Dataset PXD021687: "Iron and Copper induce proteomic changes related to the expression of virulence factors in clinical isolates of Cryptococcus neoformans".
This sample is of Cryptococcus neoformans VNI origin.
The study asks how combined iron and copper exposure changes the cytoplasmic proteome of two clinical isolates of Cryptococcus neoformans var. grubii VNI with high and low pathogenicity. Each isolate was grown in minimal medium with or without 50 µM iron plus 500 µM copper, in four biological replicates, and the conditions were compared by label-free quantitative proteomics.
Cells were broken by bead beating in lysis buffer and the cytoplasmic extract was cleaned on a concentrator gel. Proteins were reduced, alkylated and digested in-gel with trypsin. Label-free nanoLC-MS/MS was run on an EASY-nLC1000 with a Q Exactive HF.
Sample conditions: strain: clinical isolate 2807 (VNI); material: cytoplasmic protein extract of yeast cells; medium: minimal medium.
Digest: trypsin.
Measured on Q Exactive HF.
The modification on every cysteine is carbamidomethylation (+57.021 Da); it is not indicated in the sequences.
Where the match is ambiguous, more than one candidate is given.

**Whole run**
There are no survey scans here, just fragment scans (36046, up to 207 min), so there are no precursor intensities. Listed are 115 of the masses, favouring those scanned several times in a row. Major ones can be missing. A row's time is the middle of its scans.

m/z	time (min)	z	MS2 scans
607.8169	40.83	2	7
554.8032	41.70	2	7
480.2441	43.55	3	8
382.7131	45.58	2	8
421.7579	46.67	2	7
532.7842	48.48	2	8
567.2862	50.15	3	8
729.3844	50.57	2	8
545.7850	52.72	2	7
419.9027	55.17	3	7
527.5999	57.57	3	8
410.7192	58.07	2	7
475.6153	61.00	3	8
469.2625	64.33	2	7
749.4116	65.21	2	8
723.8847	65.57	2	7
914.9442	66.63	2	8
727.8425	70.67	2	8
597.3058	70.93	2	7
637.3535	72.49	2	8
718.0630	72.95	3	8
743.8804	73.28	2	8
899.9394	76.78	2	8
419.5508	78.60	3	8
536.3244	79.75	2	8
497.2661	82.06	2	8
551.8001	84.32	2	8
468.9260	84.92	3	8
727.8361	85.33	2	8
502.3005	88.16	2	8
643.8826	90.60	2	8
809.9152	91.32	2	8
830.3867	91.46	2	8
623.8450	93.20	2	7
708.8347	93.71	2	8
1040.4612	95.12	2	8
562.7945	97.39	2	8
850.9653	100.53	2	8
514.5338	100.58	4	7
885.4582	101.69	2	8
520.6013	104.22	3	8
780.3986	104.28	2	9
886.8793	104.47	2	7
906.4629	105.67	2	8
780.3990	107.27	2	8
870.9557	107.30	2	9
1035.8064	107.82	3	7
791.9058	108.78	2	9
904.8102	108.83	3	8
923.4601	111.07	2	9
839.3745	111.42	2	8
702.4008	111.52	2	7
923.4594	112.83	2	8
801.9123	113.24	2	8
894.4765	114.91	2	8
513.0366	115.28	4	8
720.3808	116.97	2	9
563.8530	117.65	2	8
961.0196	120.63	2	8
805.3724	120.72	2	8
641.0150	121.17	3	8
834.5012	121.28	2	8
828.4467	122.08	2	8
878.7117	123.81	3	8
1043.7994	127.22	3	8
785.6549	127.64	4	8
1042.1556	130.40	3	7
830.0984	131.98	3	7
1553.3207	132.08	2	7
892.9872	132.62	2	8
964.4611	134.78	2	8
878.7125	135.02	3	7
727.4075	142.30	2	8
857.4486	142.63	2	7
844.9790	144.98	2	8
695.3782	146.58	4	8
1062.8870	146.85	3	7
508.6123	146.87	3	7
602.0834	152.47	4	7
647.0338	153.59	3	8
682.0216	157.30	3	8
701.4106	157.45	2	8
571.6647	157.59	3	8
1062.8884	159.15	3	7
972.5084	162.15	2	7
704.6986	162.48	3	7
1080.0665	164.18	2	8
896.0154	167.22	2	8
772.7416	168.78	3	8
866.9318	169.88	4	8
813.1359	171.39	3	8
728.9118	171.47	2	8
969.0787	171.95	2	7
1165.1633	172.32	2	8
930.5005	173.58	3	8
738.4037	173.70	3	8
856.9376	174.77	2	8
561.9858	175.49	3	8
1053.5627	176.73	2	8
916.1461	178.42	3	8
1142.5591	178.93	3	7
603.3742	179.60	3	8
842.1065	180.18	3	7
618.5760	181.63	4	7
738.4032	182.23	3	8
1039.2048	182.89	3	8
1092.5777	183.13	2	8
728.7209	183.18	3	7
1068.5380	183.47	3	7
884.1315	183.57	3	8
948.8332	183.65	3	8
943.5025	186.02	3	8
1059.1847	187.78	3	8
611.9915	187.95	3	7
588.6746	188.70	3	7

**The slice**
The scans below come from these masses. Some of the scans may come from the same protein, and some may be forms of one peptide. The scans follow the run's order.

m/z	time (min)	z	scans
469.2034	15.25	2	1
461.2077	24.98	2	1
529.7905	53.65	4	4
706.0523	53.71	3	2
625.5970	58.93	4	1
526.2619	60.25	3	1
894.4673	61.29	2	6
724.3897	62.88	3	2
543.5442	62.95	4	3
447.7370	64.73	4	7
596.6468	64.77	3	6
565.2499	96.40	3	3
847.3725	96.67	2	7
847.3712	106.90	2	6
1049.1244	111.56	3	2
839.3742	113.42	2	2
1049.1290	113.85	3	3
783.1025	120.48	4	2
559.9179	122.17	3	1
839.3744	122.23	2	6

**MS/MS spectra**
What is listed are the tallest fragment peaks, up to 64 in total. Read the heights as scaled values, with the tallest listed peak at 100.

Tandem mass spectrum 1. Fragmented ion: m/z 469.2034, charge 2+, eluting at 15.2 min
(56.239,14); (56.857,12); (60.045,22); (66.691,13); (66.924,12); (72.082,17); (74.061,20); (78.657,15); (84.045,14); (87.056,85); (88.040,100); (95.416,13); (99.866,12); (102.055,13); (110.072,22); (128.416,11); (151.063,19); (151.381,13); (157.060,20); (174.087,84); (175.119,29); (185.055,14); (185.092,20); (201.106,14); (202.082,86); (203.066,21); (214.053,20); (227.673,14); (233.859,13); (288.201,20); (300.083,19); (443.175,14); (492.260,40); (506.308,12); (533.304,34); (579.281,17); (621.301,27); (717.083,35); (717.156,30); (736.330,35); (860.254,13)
Candidate peptides:
  NSDEGM(ox)IR: 90%
Source protein: Glucose-methanol-choline oxidoreductase (CNAG_05258, J9VS38)
Interpreted peaks:
ion	m/z
imm. S	60.045
imm. E-H2O	84.045
a1	87.056
imm. D	88.040
imm. E	102.055
a2	174.087
y1	175.119
b2-NH3	185.055
b2	202.082
int. SD	203.066
y2	288.201
b3-NH3	300.083
y4	492.260
y5	621.301
y6	736.330

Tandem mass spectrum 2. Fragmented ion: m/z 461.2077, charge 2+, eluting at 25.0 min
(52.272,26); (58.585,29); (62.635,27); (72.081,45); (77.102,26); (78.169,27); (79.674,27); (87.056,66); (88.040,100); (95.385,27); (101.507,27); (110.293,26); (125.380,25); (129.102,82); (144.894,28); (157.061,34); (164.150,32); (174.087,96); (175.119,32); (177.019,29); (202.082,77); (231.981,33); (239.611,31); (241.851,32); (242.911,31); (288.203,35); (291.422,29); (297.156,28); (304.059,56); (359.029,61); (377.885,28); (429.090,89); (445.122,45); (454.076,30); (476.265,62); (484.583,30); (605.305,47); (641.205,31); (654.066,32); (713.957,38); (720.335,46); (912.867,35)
Relative to scan 1, this peptide measures about 15.99 Da lighter. Shared peaks include scan 1's b2, y1 and y2. Moved by the same mass: that scan's y4 to 476.265, y5 to 605.305, y6 to 720.335.
Candidate peptides:
  NSDEGMIR: 99%
Source protein: Glucose-methanol-choline oxidoreductase (CNAG_05258, J9VS38)
Interpreted peaks:
ion	m/z
a1	87.056
imm. D	88.040
a2	174.087
y1	175.119
b2	202.082
y2	288.203
y4	476.265
y5	605.305
y6	720.335

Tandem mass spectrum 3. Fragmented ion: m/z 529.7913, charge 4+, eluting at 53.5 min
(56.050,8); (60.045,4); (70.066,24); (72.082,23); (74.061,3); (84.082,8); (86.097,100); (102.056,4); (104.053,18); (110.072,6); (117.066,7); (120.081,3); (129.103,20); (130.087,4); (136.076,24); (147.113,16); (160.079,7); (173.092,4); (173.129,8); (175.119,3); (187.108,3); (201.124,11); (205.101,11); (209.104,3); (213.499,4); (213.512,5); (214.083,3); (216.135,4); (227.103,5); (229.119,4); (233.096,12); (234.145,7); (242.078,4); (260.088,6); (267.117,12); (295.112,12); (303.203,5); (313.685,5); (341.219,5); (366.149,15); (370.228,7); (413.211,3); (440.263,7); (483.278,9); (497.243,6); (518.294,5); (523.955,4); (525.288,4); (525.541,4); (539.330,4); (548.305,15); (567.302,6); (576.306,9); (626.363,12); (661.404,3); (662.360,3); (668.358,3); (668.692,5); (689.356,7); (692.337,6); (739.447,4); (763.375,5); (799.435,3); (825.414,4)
Candidate peptides:
  ISKDIDHGVVSPELSVHGVK: 90%
Source protein: Glucose-methanol-choline oxidoreductase (CNAG_05258, J9VS38)
Interpreted peaks:
ion	m/z
imm. S	60.045
imm. P	70.066
imm. V	72.082
y1²⁺	74.061
imm. K-NH3	84.082
imm. L/I	86.097
imm. E	102.056
imm. H	110.072
y1-H2O	129.103
y1-NH3	130.087
y1	147.113
a2	173.129
int. VS	187.108
b2	201.124
int. SK	216.135
int. PE	227.103
int. DI	229.119
y3	303.203
y6²⁺	313.685
y7²⁺	370.228
y4	440.263
y9²⁺	483.278
parent-H2O⁴⁺	525.288
parent-H2O⁴⁺ isotope	525.541
y5	539.330
b11-H2O²⁺	567.302
b11²⁺	576.306
y6	626.363
y19³⁺	668.358
y19³⁺ isotope	668.692
b13²⁺	689.356
y7	739.447

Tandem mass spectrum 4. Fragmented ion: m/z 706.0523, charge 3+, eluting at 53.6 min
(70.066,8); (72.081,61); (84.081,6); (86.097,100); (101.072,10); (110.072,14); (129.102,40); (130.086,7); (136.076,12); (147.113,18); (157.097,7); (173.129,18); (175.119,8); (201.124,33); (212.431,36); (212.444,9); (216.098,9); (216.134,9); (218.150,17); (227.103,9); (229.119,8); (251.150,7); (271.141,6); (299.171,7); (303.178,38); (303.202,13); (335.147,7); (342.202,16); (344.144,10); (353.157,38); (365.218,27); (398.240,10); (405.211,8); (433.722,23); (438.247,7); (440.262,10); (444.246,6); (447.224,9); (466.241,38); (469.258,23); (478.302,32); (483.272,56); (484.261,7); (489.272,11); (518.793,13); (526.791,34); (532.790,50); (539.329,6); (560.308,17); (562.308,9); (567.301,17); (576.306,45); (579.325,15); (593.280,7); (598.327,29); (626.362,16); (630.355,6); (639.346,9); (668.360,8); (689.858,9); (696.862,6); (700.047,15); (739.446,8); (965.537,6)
The same neutral mass as scan 3, at another charge and at about the same time. Recurring here: scan 3's y1, y3, y4, y5, y6, y7, y9²⁺ and y19³⁺.
Candidate peptides:
  ISKDIDHGVVSPELSVHGVK: 99%
Source protein: Glucose-methanol-choline oxidoreductase (CNAG_05258, J9VS38)
Interpreted peaks:
ion	m/z
imm. P	70.066
imm. V	72.081
imm. K-NH3	84.081
imm. L/I	86.097
imm. H	110.072
y1-H2O	129.102
y1-NH3	130.086
y1	147.113
int. GV	157.097
a2	173.129
b2	201.124
int. SK	216.134
int. PE	227.103
int. DI	229.119
y3	303.202
int. DID	344.144
b7²⁺	405.211
b8²⁺	433.722
y4	440.262
b4	444.246
y9²⁺	483.272
y10²⁺	526.791
b10²⁺	532.790
y5	539.329
b11-H2O²⁺	567.301
b11²⁺	576.306
y6	626.362
y18³⁺	639.346
y19³⁺	668.360
parent-H2O³⁺	700.047
y7	739.446
y9	965.537

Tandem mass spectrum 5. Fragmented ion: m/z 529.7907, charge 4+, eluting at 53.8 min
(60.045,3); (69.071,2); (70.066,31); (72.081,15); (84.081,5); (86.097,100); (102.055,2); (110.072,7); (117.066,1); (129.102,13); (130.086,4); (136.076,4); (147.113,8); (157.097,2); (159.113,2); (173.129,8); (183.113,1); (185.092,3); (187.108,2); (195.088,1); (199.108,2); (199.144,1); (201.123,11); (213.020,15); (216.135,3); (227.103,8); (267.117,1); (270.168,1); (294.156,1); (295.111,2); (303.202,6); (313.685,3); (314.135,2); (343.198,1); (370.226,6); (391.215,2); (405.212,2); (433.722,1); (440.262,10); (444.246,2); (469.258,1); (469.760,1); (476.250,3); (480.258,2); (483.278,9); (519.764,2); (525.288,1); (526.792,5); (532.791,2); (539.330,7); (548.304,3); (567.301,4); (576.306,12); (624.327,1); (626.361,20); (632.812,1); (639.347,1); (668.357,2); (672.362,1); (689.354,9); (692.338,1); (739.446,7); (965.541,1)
Same neutral mass as scan 4, at another charge and at about the same time. Shared peaks include that scan's y5, y6, y7, y9, y9²⁺, y10²⁺, y18³⁺ and y19³⁺.
Candidate peptides:
  ISKDIDHGVVSPELSVHGVK: 99%
Source protein: Glucose-methanol-choline oxidoreductase (CNAG_05258, J9VS38)
Interpreted peaks:
ion	m/z
imm. S	60.045
imm. P	70.066
imm. V	72.081
imm. K-NH3	84.081
imm. L/I	86.097
imm. E	102.055
imm. H	110.072
y1-H2O	129.102
y1-NH3	130.086
y1	147.113
int. GV	157.097
int. VS-CO	159.113
a2	173.129
b2-H2O	183.113
int. SP	185.092
int. VS	187.108
int. HG	195.088
int. PE-CO	199.108
int. VV	199.144
b2	201.123
int. SK	216.135
int. PE	227.103
y5²⁺	270.168
int. HGV	294.156
y3	303.202
y6²⁺	313.685
int. SPE	314.135
int. GVVS	343.198
y7²⁺	370.226
b7²⁺	405.212
b8²⁺	433.722
y4	440.262
b4	444.246
y9²⁺	483.278
parent-H2O⁴⁺	525.288
y10²⁺	526.792
b10²⁺	532.791
y5	539.330
b11-H2O²⁺	567.301
b11²⁺	576.306
b18³⁺	624.327
y6	626.361
y18³⁺	639.347
y19³⁺	668.357
b6	672.362
b13²⁺	689.354
y7	739.446
y9	965.541

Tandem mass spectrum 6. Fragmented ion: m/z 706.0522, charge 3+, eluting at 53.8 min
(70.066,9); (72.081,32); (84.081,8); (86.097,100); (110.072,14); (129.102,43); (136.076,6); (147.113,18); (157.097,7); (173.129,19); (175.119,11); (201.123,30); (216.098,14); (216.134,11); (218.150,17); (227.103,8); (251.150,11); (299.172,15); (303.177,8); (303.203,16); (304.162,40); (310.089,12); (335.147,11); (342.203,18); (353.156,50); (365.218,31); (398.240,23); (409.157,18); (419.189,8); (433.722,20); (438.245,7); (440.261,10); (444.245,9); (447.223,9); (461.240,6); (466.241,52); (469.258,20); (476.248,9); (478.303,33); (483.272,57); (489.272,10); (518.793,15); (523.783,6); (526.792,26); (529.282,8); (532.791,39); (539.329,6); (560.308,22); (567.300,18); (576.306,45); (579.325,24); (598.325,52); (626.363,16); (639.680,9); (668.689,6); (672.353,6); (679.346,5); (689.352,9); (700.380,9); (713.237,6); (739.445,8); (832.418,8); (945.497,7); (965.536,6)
The same precursor as scan 4 and at about the same time. Shared peaks include that scan's y3, y4, y5, y6, y7, y9, y9²⁺ and y10²⁺.
Candidate peptides:
  ISKDIDHGVVSPELSVHGVK: 99%
Source protein: Glucose-methanol-choline oxidoreductase (CNAG_05258, J9VS38)
Interpreted peaks:
ion	m/z
imm. P	70.066
imm. V	72.081
imm. K-NH3	84.081
imm. L/I	86.097
imm. H	110.072
y1-H2O	129.102
y1	147.113
int. GV	157.097
a2	173.129
b2	201.123
int. SK	216.134
int. PE	227.103
y3	303.203
b8²⁺	433.722
y4	440.261
b4	444.245
y9²⁺	483.272
b10-H2O²⁺	523.783
y10²⁺	526.792
b10²⁺	532.791
y5	539.329
b11-H2O²⁺	567.300
b11²⁺	576.306
y6	626.363
b6	672.353
b13²⁺	689.352
parent-NH3³⁺	700.380
y7	739.445
y9	965.536

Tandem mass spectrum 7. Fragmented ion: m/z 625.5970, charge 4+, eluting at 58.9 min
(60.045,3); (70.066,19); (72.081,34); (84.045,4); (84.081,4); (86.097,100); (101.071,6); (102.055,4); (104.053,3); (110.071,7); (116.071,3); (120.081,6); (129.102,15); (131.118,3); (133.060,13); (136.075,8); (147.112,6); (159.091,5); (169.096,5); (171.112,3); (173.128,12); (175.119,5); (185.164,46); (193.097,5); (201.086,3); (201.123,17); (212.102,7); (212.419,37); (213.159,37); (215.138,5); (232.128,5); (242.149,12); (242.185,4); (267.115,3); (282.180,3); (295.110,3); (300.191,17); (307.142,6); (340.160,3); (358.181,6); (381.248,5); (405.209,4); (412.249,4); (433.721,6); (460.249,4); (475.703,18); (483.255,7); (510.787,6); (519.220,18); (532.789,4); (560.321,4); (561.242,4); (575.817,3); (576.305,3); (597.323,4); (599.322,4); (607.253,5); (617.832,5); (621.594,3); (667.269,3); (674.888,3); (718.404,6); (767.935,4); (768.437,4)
Against scan 3, this peptide measures about 383.22 Da heavier. Recurring here: that scan's b2 and b11²⁺. Shifted by that mass, divided by the ion's charge: that scan's y9²⁺ to 674.888 (y12²⁺ here).
Candidate peptides:
  ISKDIDHGVVSPELSVHGVKNLR: 90%
Source protein: Glucose-methanol-choline oxidoreductase (CNAG_05258, J9VS38)
Interpreted peaks:
ion	m/z
imm. S	60.045
imm. P	70.066
imm. V	72.081
imm. E-H2O	84.045
imm. K-NH3	84.081
imm. L/I	86.097
imm. E	102.055
imm. H	110.071
a2	173.128
y1	175.119
b2	201.123
int. LSV-H2O	282.180
int. LSV	300.191
b7²⁺	405.209
y7²⁺	412.249
b8²⁺	433.721
b9²⁺	483.255
b10²⁺	532.789
b11²⁺	576.305
y22⁴⁺	597.323
y12²⁺	674.888
y13²⁺	718.404
y14²⁺	767.935
y14²⁺ isotope	768.437

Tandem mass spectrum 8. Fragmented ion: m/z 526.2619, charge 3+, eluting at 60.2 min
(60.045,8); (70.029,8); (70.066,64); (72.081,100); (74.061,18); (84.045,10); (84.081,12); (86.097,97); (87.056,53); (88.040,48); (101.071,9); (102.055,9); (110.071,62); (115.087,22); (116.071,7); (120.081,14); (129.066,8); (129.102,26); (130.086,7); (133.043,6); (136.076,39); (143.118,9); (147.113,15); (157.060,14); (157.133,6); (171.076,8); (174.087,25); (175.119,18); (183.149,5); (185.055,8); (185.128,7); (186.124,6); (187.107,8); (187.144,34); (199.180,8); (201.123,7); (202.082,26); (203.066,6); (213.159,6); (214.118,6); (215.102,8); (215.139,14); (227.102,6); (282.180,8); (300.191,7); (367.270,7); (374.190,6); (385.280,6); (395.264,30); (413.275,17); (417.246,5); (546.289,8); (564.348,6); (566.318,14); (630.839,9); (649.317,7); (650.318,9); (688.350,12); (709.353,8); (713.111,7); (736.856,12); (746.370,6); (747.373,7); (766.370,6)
Candidate peptides:
  NSDEGM(ox)IRQILER: 90%
Source protein: Glucose-methanol-choline oxidoreductase (CNAG_05258, J9VS38)
Interpreted peaks:
ion	m/z
imm. S	60.045
imm. E-H2O	84.045
imm. L/I	86.097
a1	87.056
imm. D	88.040
imm. Q	101.071
imm. E	102.055
a2	174.087
y1	175.119
b2-NH3	185.055
b2	202.082
y3	417.246
y9²⁺	566.318
y10²⁺	630.839
y11²⁺	688.350

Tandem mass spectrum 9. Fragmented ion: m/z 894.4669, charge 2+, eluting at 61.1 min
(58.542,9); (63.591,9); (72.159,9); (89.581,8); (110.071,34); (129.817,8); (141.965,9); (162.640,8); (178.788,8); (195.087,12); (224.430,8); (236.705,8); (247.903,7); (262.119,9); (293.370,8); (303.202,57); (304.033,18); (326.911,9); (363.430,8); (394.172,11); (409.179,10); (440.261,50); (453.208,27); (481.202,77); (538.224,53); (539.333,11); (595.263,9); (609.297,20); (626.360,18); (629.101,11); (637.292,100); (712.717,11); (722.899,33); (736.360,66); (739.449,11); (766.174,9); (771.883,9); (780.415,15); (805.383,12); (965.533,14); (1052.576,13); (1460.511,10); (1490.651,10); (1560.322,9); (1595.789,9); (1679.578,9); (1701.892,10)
Relative to scan 5, this peptide measures about 328.21 Da lighter. Shared peaks include scan 5's y3, y4, y5, y6, y7 and y9.
Candidate peptides:
  DIDHGVVSPELSVHGVK: 99%
Source protein: Glucose-methanol-choline oxidoreductase (CNAG_05258, J9VS38)
Interpreted peaks:
ion	m/z
imm. H	110.071
int. HG	195.087
y3	303.202
y4	440.261
a4	453.208
b4	481.202
b5	538.224
y5	539.333
a6	609.297
y6	626.360
b6	637.292
y14²⁺	722.899
b7	736.360
y7	739.449
b15²⁺	771.883
y15²⁺	780.415
b8-H2O	805.383
y9	965.533
y10	1052.576

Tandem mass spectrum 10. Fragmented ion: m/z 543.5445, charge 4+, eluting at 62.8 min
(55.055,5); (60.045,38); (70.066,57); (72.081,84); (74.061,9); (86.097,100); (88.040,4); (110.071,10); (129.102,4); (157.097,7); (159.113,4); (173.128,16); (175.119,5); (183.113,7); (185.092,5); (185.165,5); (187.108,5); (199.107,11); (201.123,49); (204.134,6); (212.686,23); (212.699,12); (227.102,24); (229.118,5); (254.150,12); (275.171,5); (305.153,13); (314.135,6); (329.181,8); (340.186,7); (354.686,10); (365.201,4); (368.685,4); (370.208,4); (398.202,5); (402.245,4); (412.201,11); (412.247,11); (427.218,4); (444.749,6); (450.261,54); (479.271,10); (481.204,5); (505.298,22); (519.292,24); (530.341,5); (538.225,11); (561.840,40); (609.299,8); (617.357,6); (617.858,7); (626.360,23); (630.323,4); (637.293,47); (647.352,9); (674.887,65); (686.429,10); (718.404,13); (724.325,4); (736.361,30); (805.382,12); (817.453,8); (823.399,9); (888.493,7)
Compared with scan 7, this peptide measures about 328.21 Da lighter. Shared peaks include that scan's y1, y7²⁺, y12²⁺ and y13²⁺. Moved by the same mass, divided by the ion's charge: that scan's b10²⁺ to 368.685 (b7²⁺ here), b11²⁺ to 412.201 (b8²⁺ here).
Candidate peptides:
  DIDHGVVSPELSVHGVKNLR: 99%
Source protein: Glucose-methanol-choline oxidoreductase (CNAG_05258, J9VS38)
Interpreted peaks:
ion	m/z
imm. S	60.045
imm. P	70.066
imm. V	72.081
imm. L/I	86.097
a1	88.040
imm. H	110.071
int. GV-CO	129.102
int. GV	157.097
int. VS-CO	159.113
y1	175.119
int. SP	185.092
int. VS	187.108
int. PE-CO	199.107
a2	201.123
int. PE	227.102
b2	229.118
y7³⁺	275.171
int. SPE	314.135
int. PEL	340.186
b7²⁺	368.685
y3	402.245
b8²⁺	412.201
y7²⁺	412.247
int. SPEL	427.218
y12³⁺	450.261
y13³⁺	479.271
b4	481.204
y9²⁺	505.298
y4	530.341
b5	538.225
y10²⁺	561.840
a6	609.299
y11-H2O²⁺	617.357
y11-H2O²⁺ isotope	617.858
y11²⁺	626.360
b6	637.293
y12²⁺	674.887
y6	686.429
y13²⁺	718.404
b7	736.361
b8-H2O	805.382
b8	823.399

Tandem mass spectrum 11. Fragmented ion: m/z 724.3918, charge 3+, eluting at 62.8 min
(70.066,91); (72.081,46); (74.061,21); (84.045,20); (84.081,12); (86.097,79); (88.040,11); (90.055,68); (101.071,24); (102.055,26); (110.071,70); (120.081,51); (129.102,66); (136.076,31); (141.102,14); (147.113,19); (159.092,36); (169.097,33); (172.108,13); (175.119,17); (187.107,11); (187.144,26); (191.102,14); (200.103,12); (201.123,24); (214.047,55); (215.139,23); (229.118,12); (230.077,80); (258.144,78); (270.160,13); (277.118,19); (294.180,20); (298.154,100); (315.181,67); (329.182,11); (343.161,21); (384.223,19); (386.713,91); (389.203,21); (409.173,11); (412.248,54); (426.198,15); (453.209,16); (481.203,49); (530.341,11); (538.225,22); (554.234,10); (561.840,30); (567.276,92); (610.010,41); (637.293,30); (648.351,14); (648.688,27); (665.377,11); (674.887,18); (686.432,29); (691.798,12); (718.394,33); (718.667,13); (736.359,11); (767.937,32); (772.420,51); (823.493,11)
The same neutral mass as scan 10, in a different charge state and at about the same time. The peaks in common include scan 10's b6, b7, y1, y4, y6, y7²⁺, y10²⁺ and y12²⁺.
Candidate peptides:
  DIDHGVVSPELSVHGVKNLR: 99%
Source protein: Glucose-methanol-choline oxidoreductase (CNAG_05258, J9VS38)
Interpreted peaks:
ion	m/z
imm. P	70.066
imm. V	72.081
imm. E-H2O	84.045
imm. K-NH3	84.081
imm. L/I	86.097
a1	88.040
imm. E	102.055
imm. H	110.071
y1	175.119
a2	201.123
b2	229.118
y7²⁺	412.248
a4	453.209
b4	481.203
y4	530.341
b5	538.225
y10²⁺	561.840
y17³⁺	610.010
b6	637.293
y18³⁺	648.351
y18³⁺ isotope	648.688
y12²⁺	674.887
y6	686.432
b7	736.359
y14²⁺	767.937
y7	823.493

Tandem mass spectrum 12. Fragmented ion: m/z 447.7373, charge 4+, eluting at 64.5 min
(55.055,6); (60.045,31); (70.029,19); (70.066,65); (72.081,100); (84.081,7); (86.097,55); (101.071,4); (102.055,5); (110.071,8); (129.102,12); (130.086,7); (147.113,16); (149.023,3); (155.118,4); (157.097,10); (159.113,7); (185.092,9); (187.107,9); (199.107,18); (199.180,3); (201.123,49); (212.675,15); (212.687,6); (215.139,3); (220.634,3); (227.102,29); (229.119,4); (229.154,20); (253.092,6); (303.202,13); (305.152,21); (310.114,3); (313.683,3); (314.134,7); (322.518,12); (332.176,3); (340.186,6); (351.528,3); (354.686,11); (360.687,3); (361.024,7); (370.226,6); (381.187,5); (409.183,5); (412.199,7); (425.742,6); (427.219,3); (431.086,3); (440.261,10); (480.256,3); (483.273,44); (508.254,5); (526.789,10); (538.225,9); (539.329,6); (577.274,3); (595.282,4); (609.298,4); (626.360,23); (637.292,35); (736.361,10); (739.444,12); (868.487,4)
Same neutral mass as scan 9, at another charge, but 3 min later. Shared peaks include scan 9's b5, b6, b7, y3, y4, y5, y6 and y7.
Candidate peptides:
  DIDHGVVSPELSVHGVK: 99%
Source protein: Glucose-methanol-choline oxidoreductase (CNAG_05258, J9VS38)
Interpreted peaks:
ion	m/z
imm. S	60.045
imm. P	70.066
imm. V	72.081
imm. K-NH3	84.081
imm. L/I	86.097
imm. E	102.055
imm. H	110.071
y1-H2O	129.102
y1-NH3	130.086
y1	147.113
int. GV	157.097
int. VS-CO	159.113
int. SP	185.092
int. VS	187.107
int. PE-CO	199.107
a2	201.123
y4²⁺	220.634
int. PE	227.102
b2	229.119
y2-NH3	229.154
int. DH	253.092
y3	303.202
int. DHG	310.114
y6²⁺	313.683
int. SPE	314.134
y9³⁺	322.518
int. PEL	340.186
y10³⁺	351.528
y7²⁺	370.226
int. SVHG	381.187
int. DHGV	409.183
b8²⁺	412.199
y8-H2O²⁺	425.742
int. SPEL	427.219
y4	440.261
y9²⁺	483.273
y10²⁺	526.789
b5	538.225
y5	539.329
a6	609.298
y6	626.360
b6	637.292
b7	736.361
y7	739.444
y8	868.487

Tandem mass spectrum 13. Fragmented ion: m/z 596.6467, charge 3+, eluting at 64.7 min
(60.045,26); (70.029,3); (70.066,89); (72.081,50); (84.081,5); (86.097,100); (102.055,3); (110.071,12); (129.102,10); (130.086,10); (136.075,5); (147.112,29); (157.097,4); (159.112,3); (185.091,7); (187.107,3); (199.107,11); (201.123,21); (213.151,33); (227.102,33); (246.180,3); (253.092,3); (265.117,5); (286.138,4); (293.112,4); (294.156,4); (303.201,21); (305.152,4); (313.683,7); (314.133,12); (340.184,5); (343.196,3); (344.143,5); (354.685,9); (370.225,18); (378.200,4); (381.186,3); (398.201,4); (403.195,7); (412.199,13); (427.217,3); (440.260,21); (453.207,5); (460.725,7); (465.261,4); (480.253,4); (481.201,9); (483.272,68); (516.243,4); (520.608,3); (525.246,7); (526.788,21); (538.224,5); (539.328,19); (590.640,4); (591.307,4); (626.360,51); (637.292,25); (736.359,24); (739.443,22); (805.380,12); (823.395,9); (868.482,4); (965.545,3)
Same neutral mass as scan 9, in a different charge state, but 4 min later. Shared peaks include scan 9's b6, b7, y3, y4, y5, y6, y7 and y9.
Candidate peptides:
  DIDHGVVSPELSVHGVK: 99%
Source protein: Glucose-methanol-choline oxidoreductase (CNAG_05258, J9VS38)
Interpreted peaks:
ion	m/z
imm. S	60.045
imm. P	70.066
imm. V	72.081
imm. K-NH3	84.081
imm. L/I	86.097
imm. E	102.055
imm. H	110.071
y1-H2O	129.102
y1-NH3	130.086
y1	147.112
int. GV	157.097
int. VS-CO	159.112
int. SP	185.091
int. VS	187.107
int. PE-CO	199.107
a2	201.123
int. PE	227.102
y2	246.180
int. DH	253.092
int. HGV	294.156
y3	303.201
y6²⁺	313.683
int. SPE	314.133
int. PEL	340.184
int. GVVS	343.196
b3	344.143
y7²⁺	370.225
int. SVHG	381.186
b8-H2O²⁺	403.195
b8²⁺	412.199
int. SPEL	427.217
y4	440.260
a4	453.207
b9²⁺	460.725
b4	481.201
y9²⁺	483.272
b10-H2O²⁺	516.243
y15³⁺	520.608
b10²⁺	525.246
y10²⁺	526.788
b5	538.224
y5	539.328
parent-H2O³⁺	590.640
y6	626.360
b6	637.292
b7	736.359
y7	739.443
b8-H2O	805.380
b8	823.395
y8	868.482
y9	965.545

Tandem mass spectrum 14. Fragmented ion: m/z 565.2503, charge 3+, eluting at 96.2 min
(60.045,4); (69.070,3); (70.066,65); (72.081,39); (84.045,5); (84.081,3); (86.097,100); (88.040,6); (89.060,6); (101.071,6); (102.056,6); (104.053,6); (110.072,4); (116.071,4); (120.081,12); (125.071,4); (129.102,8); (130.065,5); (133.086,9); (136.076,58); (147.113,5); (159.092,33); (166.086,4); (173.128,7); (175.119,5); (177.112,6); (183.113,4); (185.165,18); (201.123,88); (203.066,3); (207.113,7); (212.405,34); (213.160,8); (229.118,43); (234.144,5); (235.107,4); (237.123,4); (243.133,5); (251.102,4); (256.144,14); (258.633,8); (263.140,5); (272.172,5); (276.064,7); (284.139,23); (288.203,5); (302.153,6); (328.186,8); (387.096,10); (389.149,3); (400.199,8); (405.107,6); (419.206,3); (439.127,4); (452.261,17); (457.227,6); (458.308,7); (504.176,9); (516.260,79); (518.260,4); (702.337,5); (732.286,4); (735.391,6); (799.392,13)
Candidate peptides:
  DIVECDYPWPM(ox)PR: 99%
Source protein: Glucose-methanol-choline oxidoreductase (CNAG_05258, J9VS38)
Interpreted peaks:
ion	m/z
imm. P	70.066
imm. V	72.081
imm. E-H2O	84.045
imm. L/I	86.097
a1	88.040
imm. E	102.056
imm. M	104.053
imm. Y	136.076
imm. W	159.092
y1	175.119
int. IV-CO	185.165
a2	201.123
int. IV	213.160
b2	229.118
int. PW-CO	256.144
y4²⁺	258.633
y2	272.172
int. CD	276.064
int. PW	284.139
b3	328.186
int. ECD-H2O	387.096
int. VEC	389.149
y6²⁺	400.199
int. ECD	405.107
y3	419.206
int. CDY	439.127
y4-CH4SO	452.261
b4	457.227
int. VECD	504.176
y4	516.260
y5	702.337
b6	732.286
y6-CH4SO	735.391
y6	799.392

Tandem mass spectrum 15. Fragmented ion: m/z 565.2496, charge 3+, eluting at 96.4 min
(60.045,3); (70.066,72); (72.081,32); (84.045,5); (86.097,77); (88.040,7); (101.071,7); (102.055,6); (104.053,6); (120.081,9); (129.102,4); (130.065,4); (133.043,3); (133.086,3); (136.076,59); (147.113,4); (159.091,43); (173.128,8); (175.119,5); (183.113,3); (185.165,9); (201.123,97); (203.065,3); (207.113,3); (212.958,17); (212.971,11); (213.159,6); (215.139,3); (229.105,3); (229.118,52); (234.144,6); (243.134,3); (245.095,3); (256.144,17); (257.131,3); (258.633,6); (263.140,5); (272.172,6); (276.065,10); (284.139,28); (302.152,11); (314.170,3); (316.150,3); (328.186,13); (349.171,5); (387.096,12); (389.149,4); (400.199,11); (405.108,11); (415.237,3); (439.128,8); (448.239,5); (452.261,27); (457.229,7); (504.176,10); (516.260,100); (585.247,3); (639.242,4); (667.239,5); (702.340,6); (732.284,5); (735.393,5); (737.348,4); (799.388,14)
Same precursor as scan 14 and at about the same time. Shared peaks include scan 14's b6, y1, y2, y4, y4²⁺, y5, y6 and y6²⁺.
Candidate peptides:
  DIVECDYPWPM(ox)PR: 99%
Source protein: Glucose-methanol-choline oxidoreductase (CNAG_05258, J9VS38)
Interpreted peaks:
ion	m/z
imm. P	70.066
imm. V	72.081
imm. E-H2O	84.045
imm. L/I	86.097
a1	88.040
imm. E	102.055
imm. M	104.053
imm. C(cam)	133.043
imm. Y	136.076
imm. W	159.091
y1	175.119
int. IV-CO	185.165
a2	201.123
int. IV	213.159
b2	229.118
int. PM(ox)	245.095
int. PW-CO	256.144
y4²⁺	258.633
y2	272.172
int. CD	276.065
int. PW	284.139
b3	328.186
int. ECD-H2O	387.096
int. VEC	389.149
y6²⁺	400.199
int. ECD	405.108
int. CDY	439.128
y4-CH4SO	452.261
b4	457.229
int. VECD	504.176
y4	516.260
y5	702.340
b6	732.284
y6-CH4SO	735.393
y6	799.388

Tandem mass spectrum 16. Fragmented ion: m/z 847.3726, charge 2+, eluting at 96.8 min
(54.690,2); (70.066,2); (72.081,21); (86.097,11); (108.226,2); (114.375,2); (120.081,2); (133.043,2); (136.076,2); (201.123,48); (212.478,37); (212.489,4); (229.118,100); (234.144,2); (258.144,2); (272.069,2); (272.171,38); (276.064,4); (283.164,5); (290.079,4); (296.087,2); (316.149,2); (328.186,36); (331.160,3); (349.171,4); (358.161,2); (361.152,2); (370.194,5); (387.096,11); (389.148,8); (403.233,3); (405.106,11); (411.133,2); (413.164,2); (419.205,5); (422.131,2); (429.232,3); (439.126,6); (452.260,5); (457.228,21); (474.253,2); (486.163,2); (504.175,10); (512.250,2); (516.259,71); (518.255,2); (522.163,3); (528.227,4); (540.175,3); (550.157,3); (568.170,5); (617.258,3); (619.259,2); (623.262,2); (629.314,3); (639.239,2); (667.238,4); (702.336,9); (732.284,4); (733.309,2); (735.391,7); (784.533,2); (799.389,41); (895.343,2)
The same neutral mass as scan 14, at another charge. Shared peaks include that scan's b3, b4, b6, y2, y3, y4, y5 and y6.
Candidate peptides:
  DIVECDYPWPM(ox)PR: 99%
Source protein: Glucose-methanol-choline oxidoreductase (CNAG_05258, J9VS38)
Interpreted peaks:
ion	m/z
imm. P	70.066
imm. V	72.081
imm. L/I	86.097
imm. C(cam)	133.043
imm. Y	136.076
a2	201.123
b2	229.118
int. EC-H2O	272.069
y2	272.171
int. CD	276.064
int. EC	290.079
b3	328.186
int. ECD-H2O	387.096
int. VEC	389.148
int. ECD	405.106
y3	419.205
a4	429.232
int. CDY	439.126
y4-CH4SO	452.260
b4	457.228
int. VECD	504.175
y4	516.259
int. PWPM(ox)	528.227
int. ECDY	568.170
b5	617.258
y9²⁺	619.259
y5	702.336
b6	732.284
y11²⁺	733.309
y6-CH4SO	735.391
y6	799.389
b7	895.343

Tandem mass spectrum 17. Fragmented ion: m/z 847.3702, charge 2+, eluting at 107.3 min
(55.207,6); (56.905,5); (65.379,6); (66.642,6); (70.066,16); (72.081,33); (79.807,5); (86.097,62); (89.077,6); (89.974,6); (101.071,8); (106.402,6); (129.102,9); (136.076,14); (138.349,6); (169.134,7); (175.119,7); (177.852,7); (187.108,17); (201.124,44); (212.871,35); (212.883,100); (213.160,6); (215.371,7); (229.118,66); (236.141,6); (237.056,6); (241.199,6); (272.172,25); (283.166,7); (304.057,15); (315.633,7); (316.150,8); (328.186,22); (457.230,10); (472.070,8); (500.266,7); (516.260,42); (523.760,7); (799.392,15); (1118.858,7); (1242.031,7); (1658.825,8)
Same neutral mass as scan 15, in a different charge state, but 11 min later. Shared peaks include scan 15's b2, b3, b4, y1, y2, y4 and y6.
Candidate peptides:
  DIVECDYPWPM(ox)PR: 99%
Source protein: Glucose-methanol-choline oxidoreductase (CNAG_05258, J9VS38)
Interpreted peaks:
ion	m/z
imm. P	70.066
imm. V	72.081
imm. L/I	86.097
imm. Y	136.076
y1	175.119
a2	201.124
int. IV	213.160
b2	229.118
y2	272.172
b3	328.186
b4	457.230
y4	516.260
y6	799.392

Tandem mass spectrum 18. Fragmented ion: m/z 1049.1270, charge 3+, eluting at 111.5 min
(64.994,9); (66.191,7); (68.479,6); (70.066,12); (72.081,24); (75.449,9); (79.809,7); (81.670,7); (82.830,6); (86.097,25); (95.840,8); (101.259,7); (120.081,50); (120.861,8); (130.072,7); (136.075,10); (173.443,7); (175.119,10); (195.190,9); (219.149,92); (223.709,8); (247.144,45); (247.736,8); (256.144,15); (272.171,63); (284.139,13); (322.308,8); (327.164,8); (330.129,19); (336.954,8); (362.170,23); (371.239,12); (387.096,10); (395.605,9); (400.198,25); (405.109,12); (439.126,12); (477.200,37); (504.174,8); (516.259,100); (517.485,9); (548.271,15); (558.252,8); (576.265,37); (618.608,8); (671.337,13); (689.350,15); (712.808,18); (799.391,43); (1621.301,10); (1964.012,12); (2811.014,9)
Relative to scan 16, the neutral mass is about 1451.63 Da heavier. The peaks in common include scan 16's y2, y4 and y6.
Candidate peptides:
  FVDDVLMNGEGM(ox)KDIVECDYPWPM(ox)PR: 60%
  FVDDVLM(ox)NGEGMKDIVECDYPWPM(ox)PR: 30%
Source protein: Glucose-methanol-choline oxidoreductase (CNAG_05258, J9VS38)
Interpreted peaks for the first candidate:
ion	m/z
imm. P	70.066
imm. V	72.081
imm. L/I	86.097
imm. F	120.081
imm. Y	136.075
y1	175.119
a2	219.149
b2	247.144
int. PW-CO	256.144
y2	272.171
int. PW	284.139
int. VDD	330.129
b3	362.170
int. ECD-H2O	387.096
y6²⁺	400.198
int. ECD	405.109
int. CDY	439.126
b4	477.200
int. VECD	504.174
y4	516.259
a5	548.271
b5-H2O	558.252
b5	576.265
b6-H2O	671.337
b6	689.350
y6	799.391

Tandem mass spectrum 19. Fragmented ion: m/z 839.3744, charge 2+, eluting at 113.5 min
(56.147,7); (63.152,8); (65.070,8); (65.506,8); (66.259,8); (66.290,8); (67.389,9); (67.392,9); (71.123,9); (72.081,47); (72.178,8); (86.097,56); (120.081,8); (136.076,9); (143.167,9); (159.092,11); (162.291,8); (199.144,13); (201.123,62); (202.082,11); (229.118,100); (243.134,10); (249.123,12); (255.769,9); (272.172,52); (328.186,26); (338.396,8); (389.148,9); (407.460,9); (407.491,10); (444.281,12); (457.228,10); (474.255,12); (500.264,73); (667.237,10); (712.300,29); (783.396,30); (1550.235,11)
Relative to scan 17, the neutral mass is about 15.99 Da lighter. The peaks in common include scan 17's b2, b3, b4 and y2. Moved by the same mass: scan 17's y4 to 500.264, y6 to 783.396.
Candidate peptides:
  DIVECDYPWPMPR: 99%
Source protein: Glucose-methanol-choline oxidoreductase (CNAG_05258, J9VS38)
Interpreted peaks:
ion	m/z
imm. V	72.081
imm. L/I	86.097
imm. Y	136.076
imm. W	159.092
a2	201.123
b2	229.118
y2	272.172
b3	328.186
int. VEC	389.148
b4	457.228
y4	500.264
y6	783.396

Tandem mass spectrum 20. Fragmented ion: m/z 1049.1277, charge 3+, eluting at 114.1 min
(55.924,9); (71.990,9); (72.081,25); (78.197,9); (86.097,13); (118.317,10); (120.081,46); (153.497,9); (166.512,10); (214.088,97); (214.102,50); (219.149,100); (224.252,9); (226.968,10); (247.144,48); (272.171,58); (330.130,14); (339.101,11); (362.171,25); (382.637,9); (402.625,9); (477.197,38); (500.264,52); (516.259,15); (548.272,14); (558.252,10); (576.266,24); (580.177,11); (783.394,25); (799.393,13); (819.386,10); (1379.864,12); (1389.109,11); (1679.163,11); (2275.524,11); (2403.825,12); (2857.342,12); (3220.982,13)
Relative to scan 19, the neutral mass is about 1467.63 Da heavier. Recurring here: scan 19's y2, y4 and y6.
Candidate peptides:
  FVDDVLM(ox)NGEGM(ox)KDIVECDYPWPMPR: 60%
  FVDDVLM(ox)NGEGMKDIVECDYPWPM(ox)PR: 15%
  FVDDVLMNGEGM(ox)KDIVECDYPWPM(ox)PR: 10%
Source protein: Glucose-methanol-choline oxidoreductase (CNAG_05258, J9VS38)
Interpreted peaks for the first candidate:
ion	m/z
imm. V	72.081
imm. L/I	86.097
imm. F	120.081
a2	219.149
b2	247.144
y2	272.171
int. VDD	330.130
b3	362.171
b4	477.197
y4	500.264
a5	548.272
b5-H2O	558.252
b5	576.266
y6	783.394

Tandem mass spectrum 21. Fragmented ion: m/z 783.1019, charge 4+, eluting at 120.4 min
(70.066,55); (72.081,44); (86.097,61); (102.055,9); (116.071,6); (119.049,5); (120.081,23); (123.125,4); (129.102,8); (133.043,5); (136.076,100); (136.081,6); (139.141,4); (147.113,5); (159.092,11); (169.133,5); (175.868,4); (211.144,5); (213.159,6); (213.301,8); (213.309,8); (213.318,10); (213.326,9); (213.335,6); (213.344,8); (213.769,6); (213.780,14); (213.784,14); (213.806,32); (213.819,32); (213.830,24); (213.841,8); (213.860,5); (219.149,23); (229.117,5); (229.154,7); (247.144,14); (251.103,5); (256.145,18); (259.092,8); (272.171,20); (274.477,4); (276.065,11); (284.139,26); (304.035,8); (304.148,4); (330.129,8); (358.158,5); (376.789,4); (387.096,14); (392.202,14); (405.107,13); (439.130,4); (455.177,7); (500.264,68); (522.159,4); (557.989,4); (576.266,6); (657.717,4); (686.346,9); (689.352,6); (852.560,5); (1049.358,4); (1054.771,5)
Candidate peptides:
  FVDDVLMNGEGM(ox)KDIVECDYPWPMPR: 45%
  FVDDVLM(ox)NGEGMKDIVECDYPWPMPR: 40%
Source protein: Glucose-methanol-choline oxidoreductase (CNAG_05258, J9VS38)
Interpreted peaks for the first candidate:
ion	m/z
imm. P	70.066
imm. V	72.081
imm. L/I	86.097
imm. E	102.055
imm. F	120.081
imm. C(cam)	133.043
imm. Y	136.076
imm. W	159.092
int. VL	213.159
a2	219.149
int. DI	229.117
b2	247.144
int. PW-CO	256.145
y2	272.171
int. CD	276.065
int. PW	284.139
int. VDD	330.129
int. ECD-H2O	387.096
y6²⁺	392.202
int. ECD	405.107
int. CDY	439.130
y4	500.264
b5	576.266
y5	686.346
b6	689.352

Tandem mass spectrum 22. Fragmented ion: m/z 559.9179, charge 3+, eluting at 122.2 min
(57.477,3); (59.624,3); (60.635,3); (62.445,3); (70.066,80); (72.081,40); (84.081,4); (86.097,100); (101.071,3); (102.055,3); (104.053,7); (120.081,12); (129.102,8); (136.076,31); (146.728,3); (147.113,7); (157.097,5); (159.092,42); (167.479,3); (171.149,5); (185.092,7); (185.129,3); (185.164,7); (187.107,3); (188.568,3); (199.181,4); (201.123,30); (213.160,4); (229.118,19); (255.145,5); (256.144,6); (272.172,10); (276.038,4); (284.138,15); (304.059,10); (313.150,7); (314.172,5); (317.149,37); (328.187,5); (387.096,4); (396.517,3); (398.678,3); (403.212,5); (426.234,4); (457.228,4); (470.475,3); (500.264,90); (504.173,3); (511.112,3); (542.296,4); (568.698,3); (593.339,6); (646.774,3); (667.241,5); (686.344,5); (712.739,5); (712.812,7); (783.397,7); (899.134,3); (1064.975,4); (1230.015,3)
Same neutral mass as scan 19, in a different charge state, but 9 min later. The peaks in common include that scan's b2, b3, b4, y2, y4 and y6.
Candidate peptides:
  DIVECDYPWPMPR: 99%
Source protein: Glucose-methanol-choline oxidoreductase (CNAG_05258, J9VS38)
Interpreted peaks:
ion	m/z
imm. P	70.066
imm. V	72.081
imm. L/I	86.097
imm. E	102.055
imm. M	104.053
imm. Y	136.076
imm. W	159.092
int. IV-CO	185.164
a2	201.123
int. IV	213.160
b2	229.118
y2-NH3	255.145
int. PW-CO	256.144
y2	272.172
int. PW	284.138
b3	328.187
y3	403.212
b4	457.228
y4	500.264
int. VECD	504.173
y5	686.344
y6	783.397

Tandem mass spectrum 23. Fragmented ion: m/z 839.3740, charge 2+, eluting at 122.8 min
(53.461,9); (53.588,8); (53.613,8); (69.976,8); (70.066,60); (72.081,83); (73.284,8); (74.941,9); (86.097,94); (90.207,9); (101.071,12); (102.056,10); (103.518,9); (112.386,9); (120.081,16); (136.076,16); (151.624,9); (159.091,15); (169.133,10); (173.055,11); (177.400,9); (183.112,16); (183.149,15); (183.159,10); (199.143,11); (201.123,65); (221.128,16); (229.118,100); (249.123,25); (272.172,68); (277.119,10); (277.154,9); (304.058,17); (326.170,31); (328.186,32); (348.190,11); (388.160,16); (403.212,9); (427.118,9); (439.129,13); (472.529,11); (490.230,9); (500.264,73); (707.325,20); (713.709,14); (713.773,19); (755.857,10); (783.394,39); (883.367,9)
Same precursor as scan 19, but 9 min later. Shared peaks include that scan's b2, b3, y2, y4 and y6.
Candidate peptides:
  DIVECDYPWPMPR: 99%
Source protein: Glucose-methanol-choline oxidoreductase (CNAG_05258, J9VS38)
Interpreted peaks:
ion	m/z
imm. P	70.066
imm. V	72.081
imm. L/I	86.097
imm. E	102.056
imm. Y	136.076
imm. W	159.091
a2	201.123
b2	229.118
y2	272.172
b3	328.186
y3	403.212
int. CDY	439.129
y4	500.264
y6	783.394

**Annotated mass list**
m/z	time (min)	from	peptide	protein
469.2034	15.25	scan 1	NSDEGM(ox)IR	Glucose-methanol-choline oxidoreductase (J9VS38)
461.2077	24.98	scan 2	NSDEGMIR	Glucose-methanol-choline oxidoreductase (J9VS38)
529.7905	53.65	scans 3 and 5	ISKDIDHGVVSPELSVHGVK	Glucose-methanol-choline oxidoreductase (J9VS38)
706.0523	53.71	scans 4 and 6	ISKDIDHGVVSPELSVHGVK	Glucose-methanol-choline oxidoreductase (J9VS38)
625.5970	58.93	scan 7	ISKDIDHGVVSPELSVHGVKNLR	Glucose-methanol-choline oxidoreductase (J9VS38)
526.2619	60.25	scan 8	NSDEGM(ox)IRQILER	Glucose-methanol-choline oxidoreductase (J9VS38)
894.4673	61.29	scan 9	DIDHGVVSPELSVHGVK	Glucose-methanol-choline oxidoreductase (J9VS38)
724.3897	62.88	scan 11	DIDHGVVSPELSVHGVKNLR	Glucose-methanol-choline oxidoreductase (J9VS38)
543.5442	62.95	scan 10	DIDHGVVSPELSVHGVKNLR	Glucose-methanol-choline oxidoreductase (J9VS38)
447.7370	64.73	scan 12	DIDHGVVSPELSVHGVK	Glucose-methanol-choline oxidoreductase (J9VS38)
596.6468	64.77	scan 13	DIDHGVVSPELSVHGVK	Glucose-methanol-choline oxidoreductase (J9VS38)
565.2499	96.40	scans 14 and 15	DIVECDYPWPM(ox)PR	Glucose-methanol-choline oxidoreductase (J9VS38)
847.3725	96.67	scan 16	DIVECDYPWPM(ox)PR	Glucose-methanol-choline oxidoreductase (J9VS38)
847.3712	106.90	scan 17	DIVECDYPWPM(ox)PR	Glucose-methanol-choline oxidoreductase (J9VS38)
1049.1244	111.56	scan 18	FVDDVLMNGEGM(ox)KDIVECDYPWPM(ox)PR (site uncertain)	Glucose-methanol-choline oxidoreductase (J9VS38)
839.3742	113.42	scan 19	DIVECDYPWPMPR	Glucose-methanol-choline oxidoreductase (J9VS38)
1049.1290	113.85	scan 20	FVDDVLM(ox)NGEGM(ox)KDIVECDYPWPMPR (site uncertain)	Glucose-methanol-choline oxidoreductase (J9VS38)
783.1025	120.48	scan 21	FVDDVLMNGEGM(ox)KDIVECDYPWPMPR (site uncertain)	Glucose-methanol-choline oxidoreductase (J9VS38)
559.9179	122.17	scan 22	DIVECDYPWPMPR	Glucose-methanol-choline oxidoreductase (J9VS38)
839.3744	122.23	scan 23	DIVECDYPWPMPR	Glucose-methanol-choline oxidoreductase (J9VS38)

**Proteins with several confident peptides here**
- Scans 1, 2, 3, 4, 5, 6, 7, 8, 9, 10, 11, 12, 13, 14, 15, 16, 17, 18, 19, 20, 21, 22 and 23: 8 peptides of Glucose-methanol-choline oxidoreductase (CNAG_05258, J9VS38). These scans cover residues 473-511 and 524-546 of its 588 residues.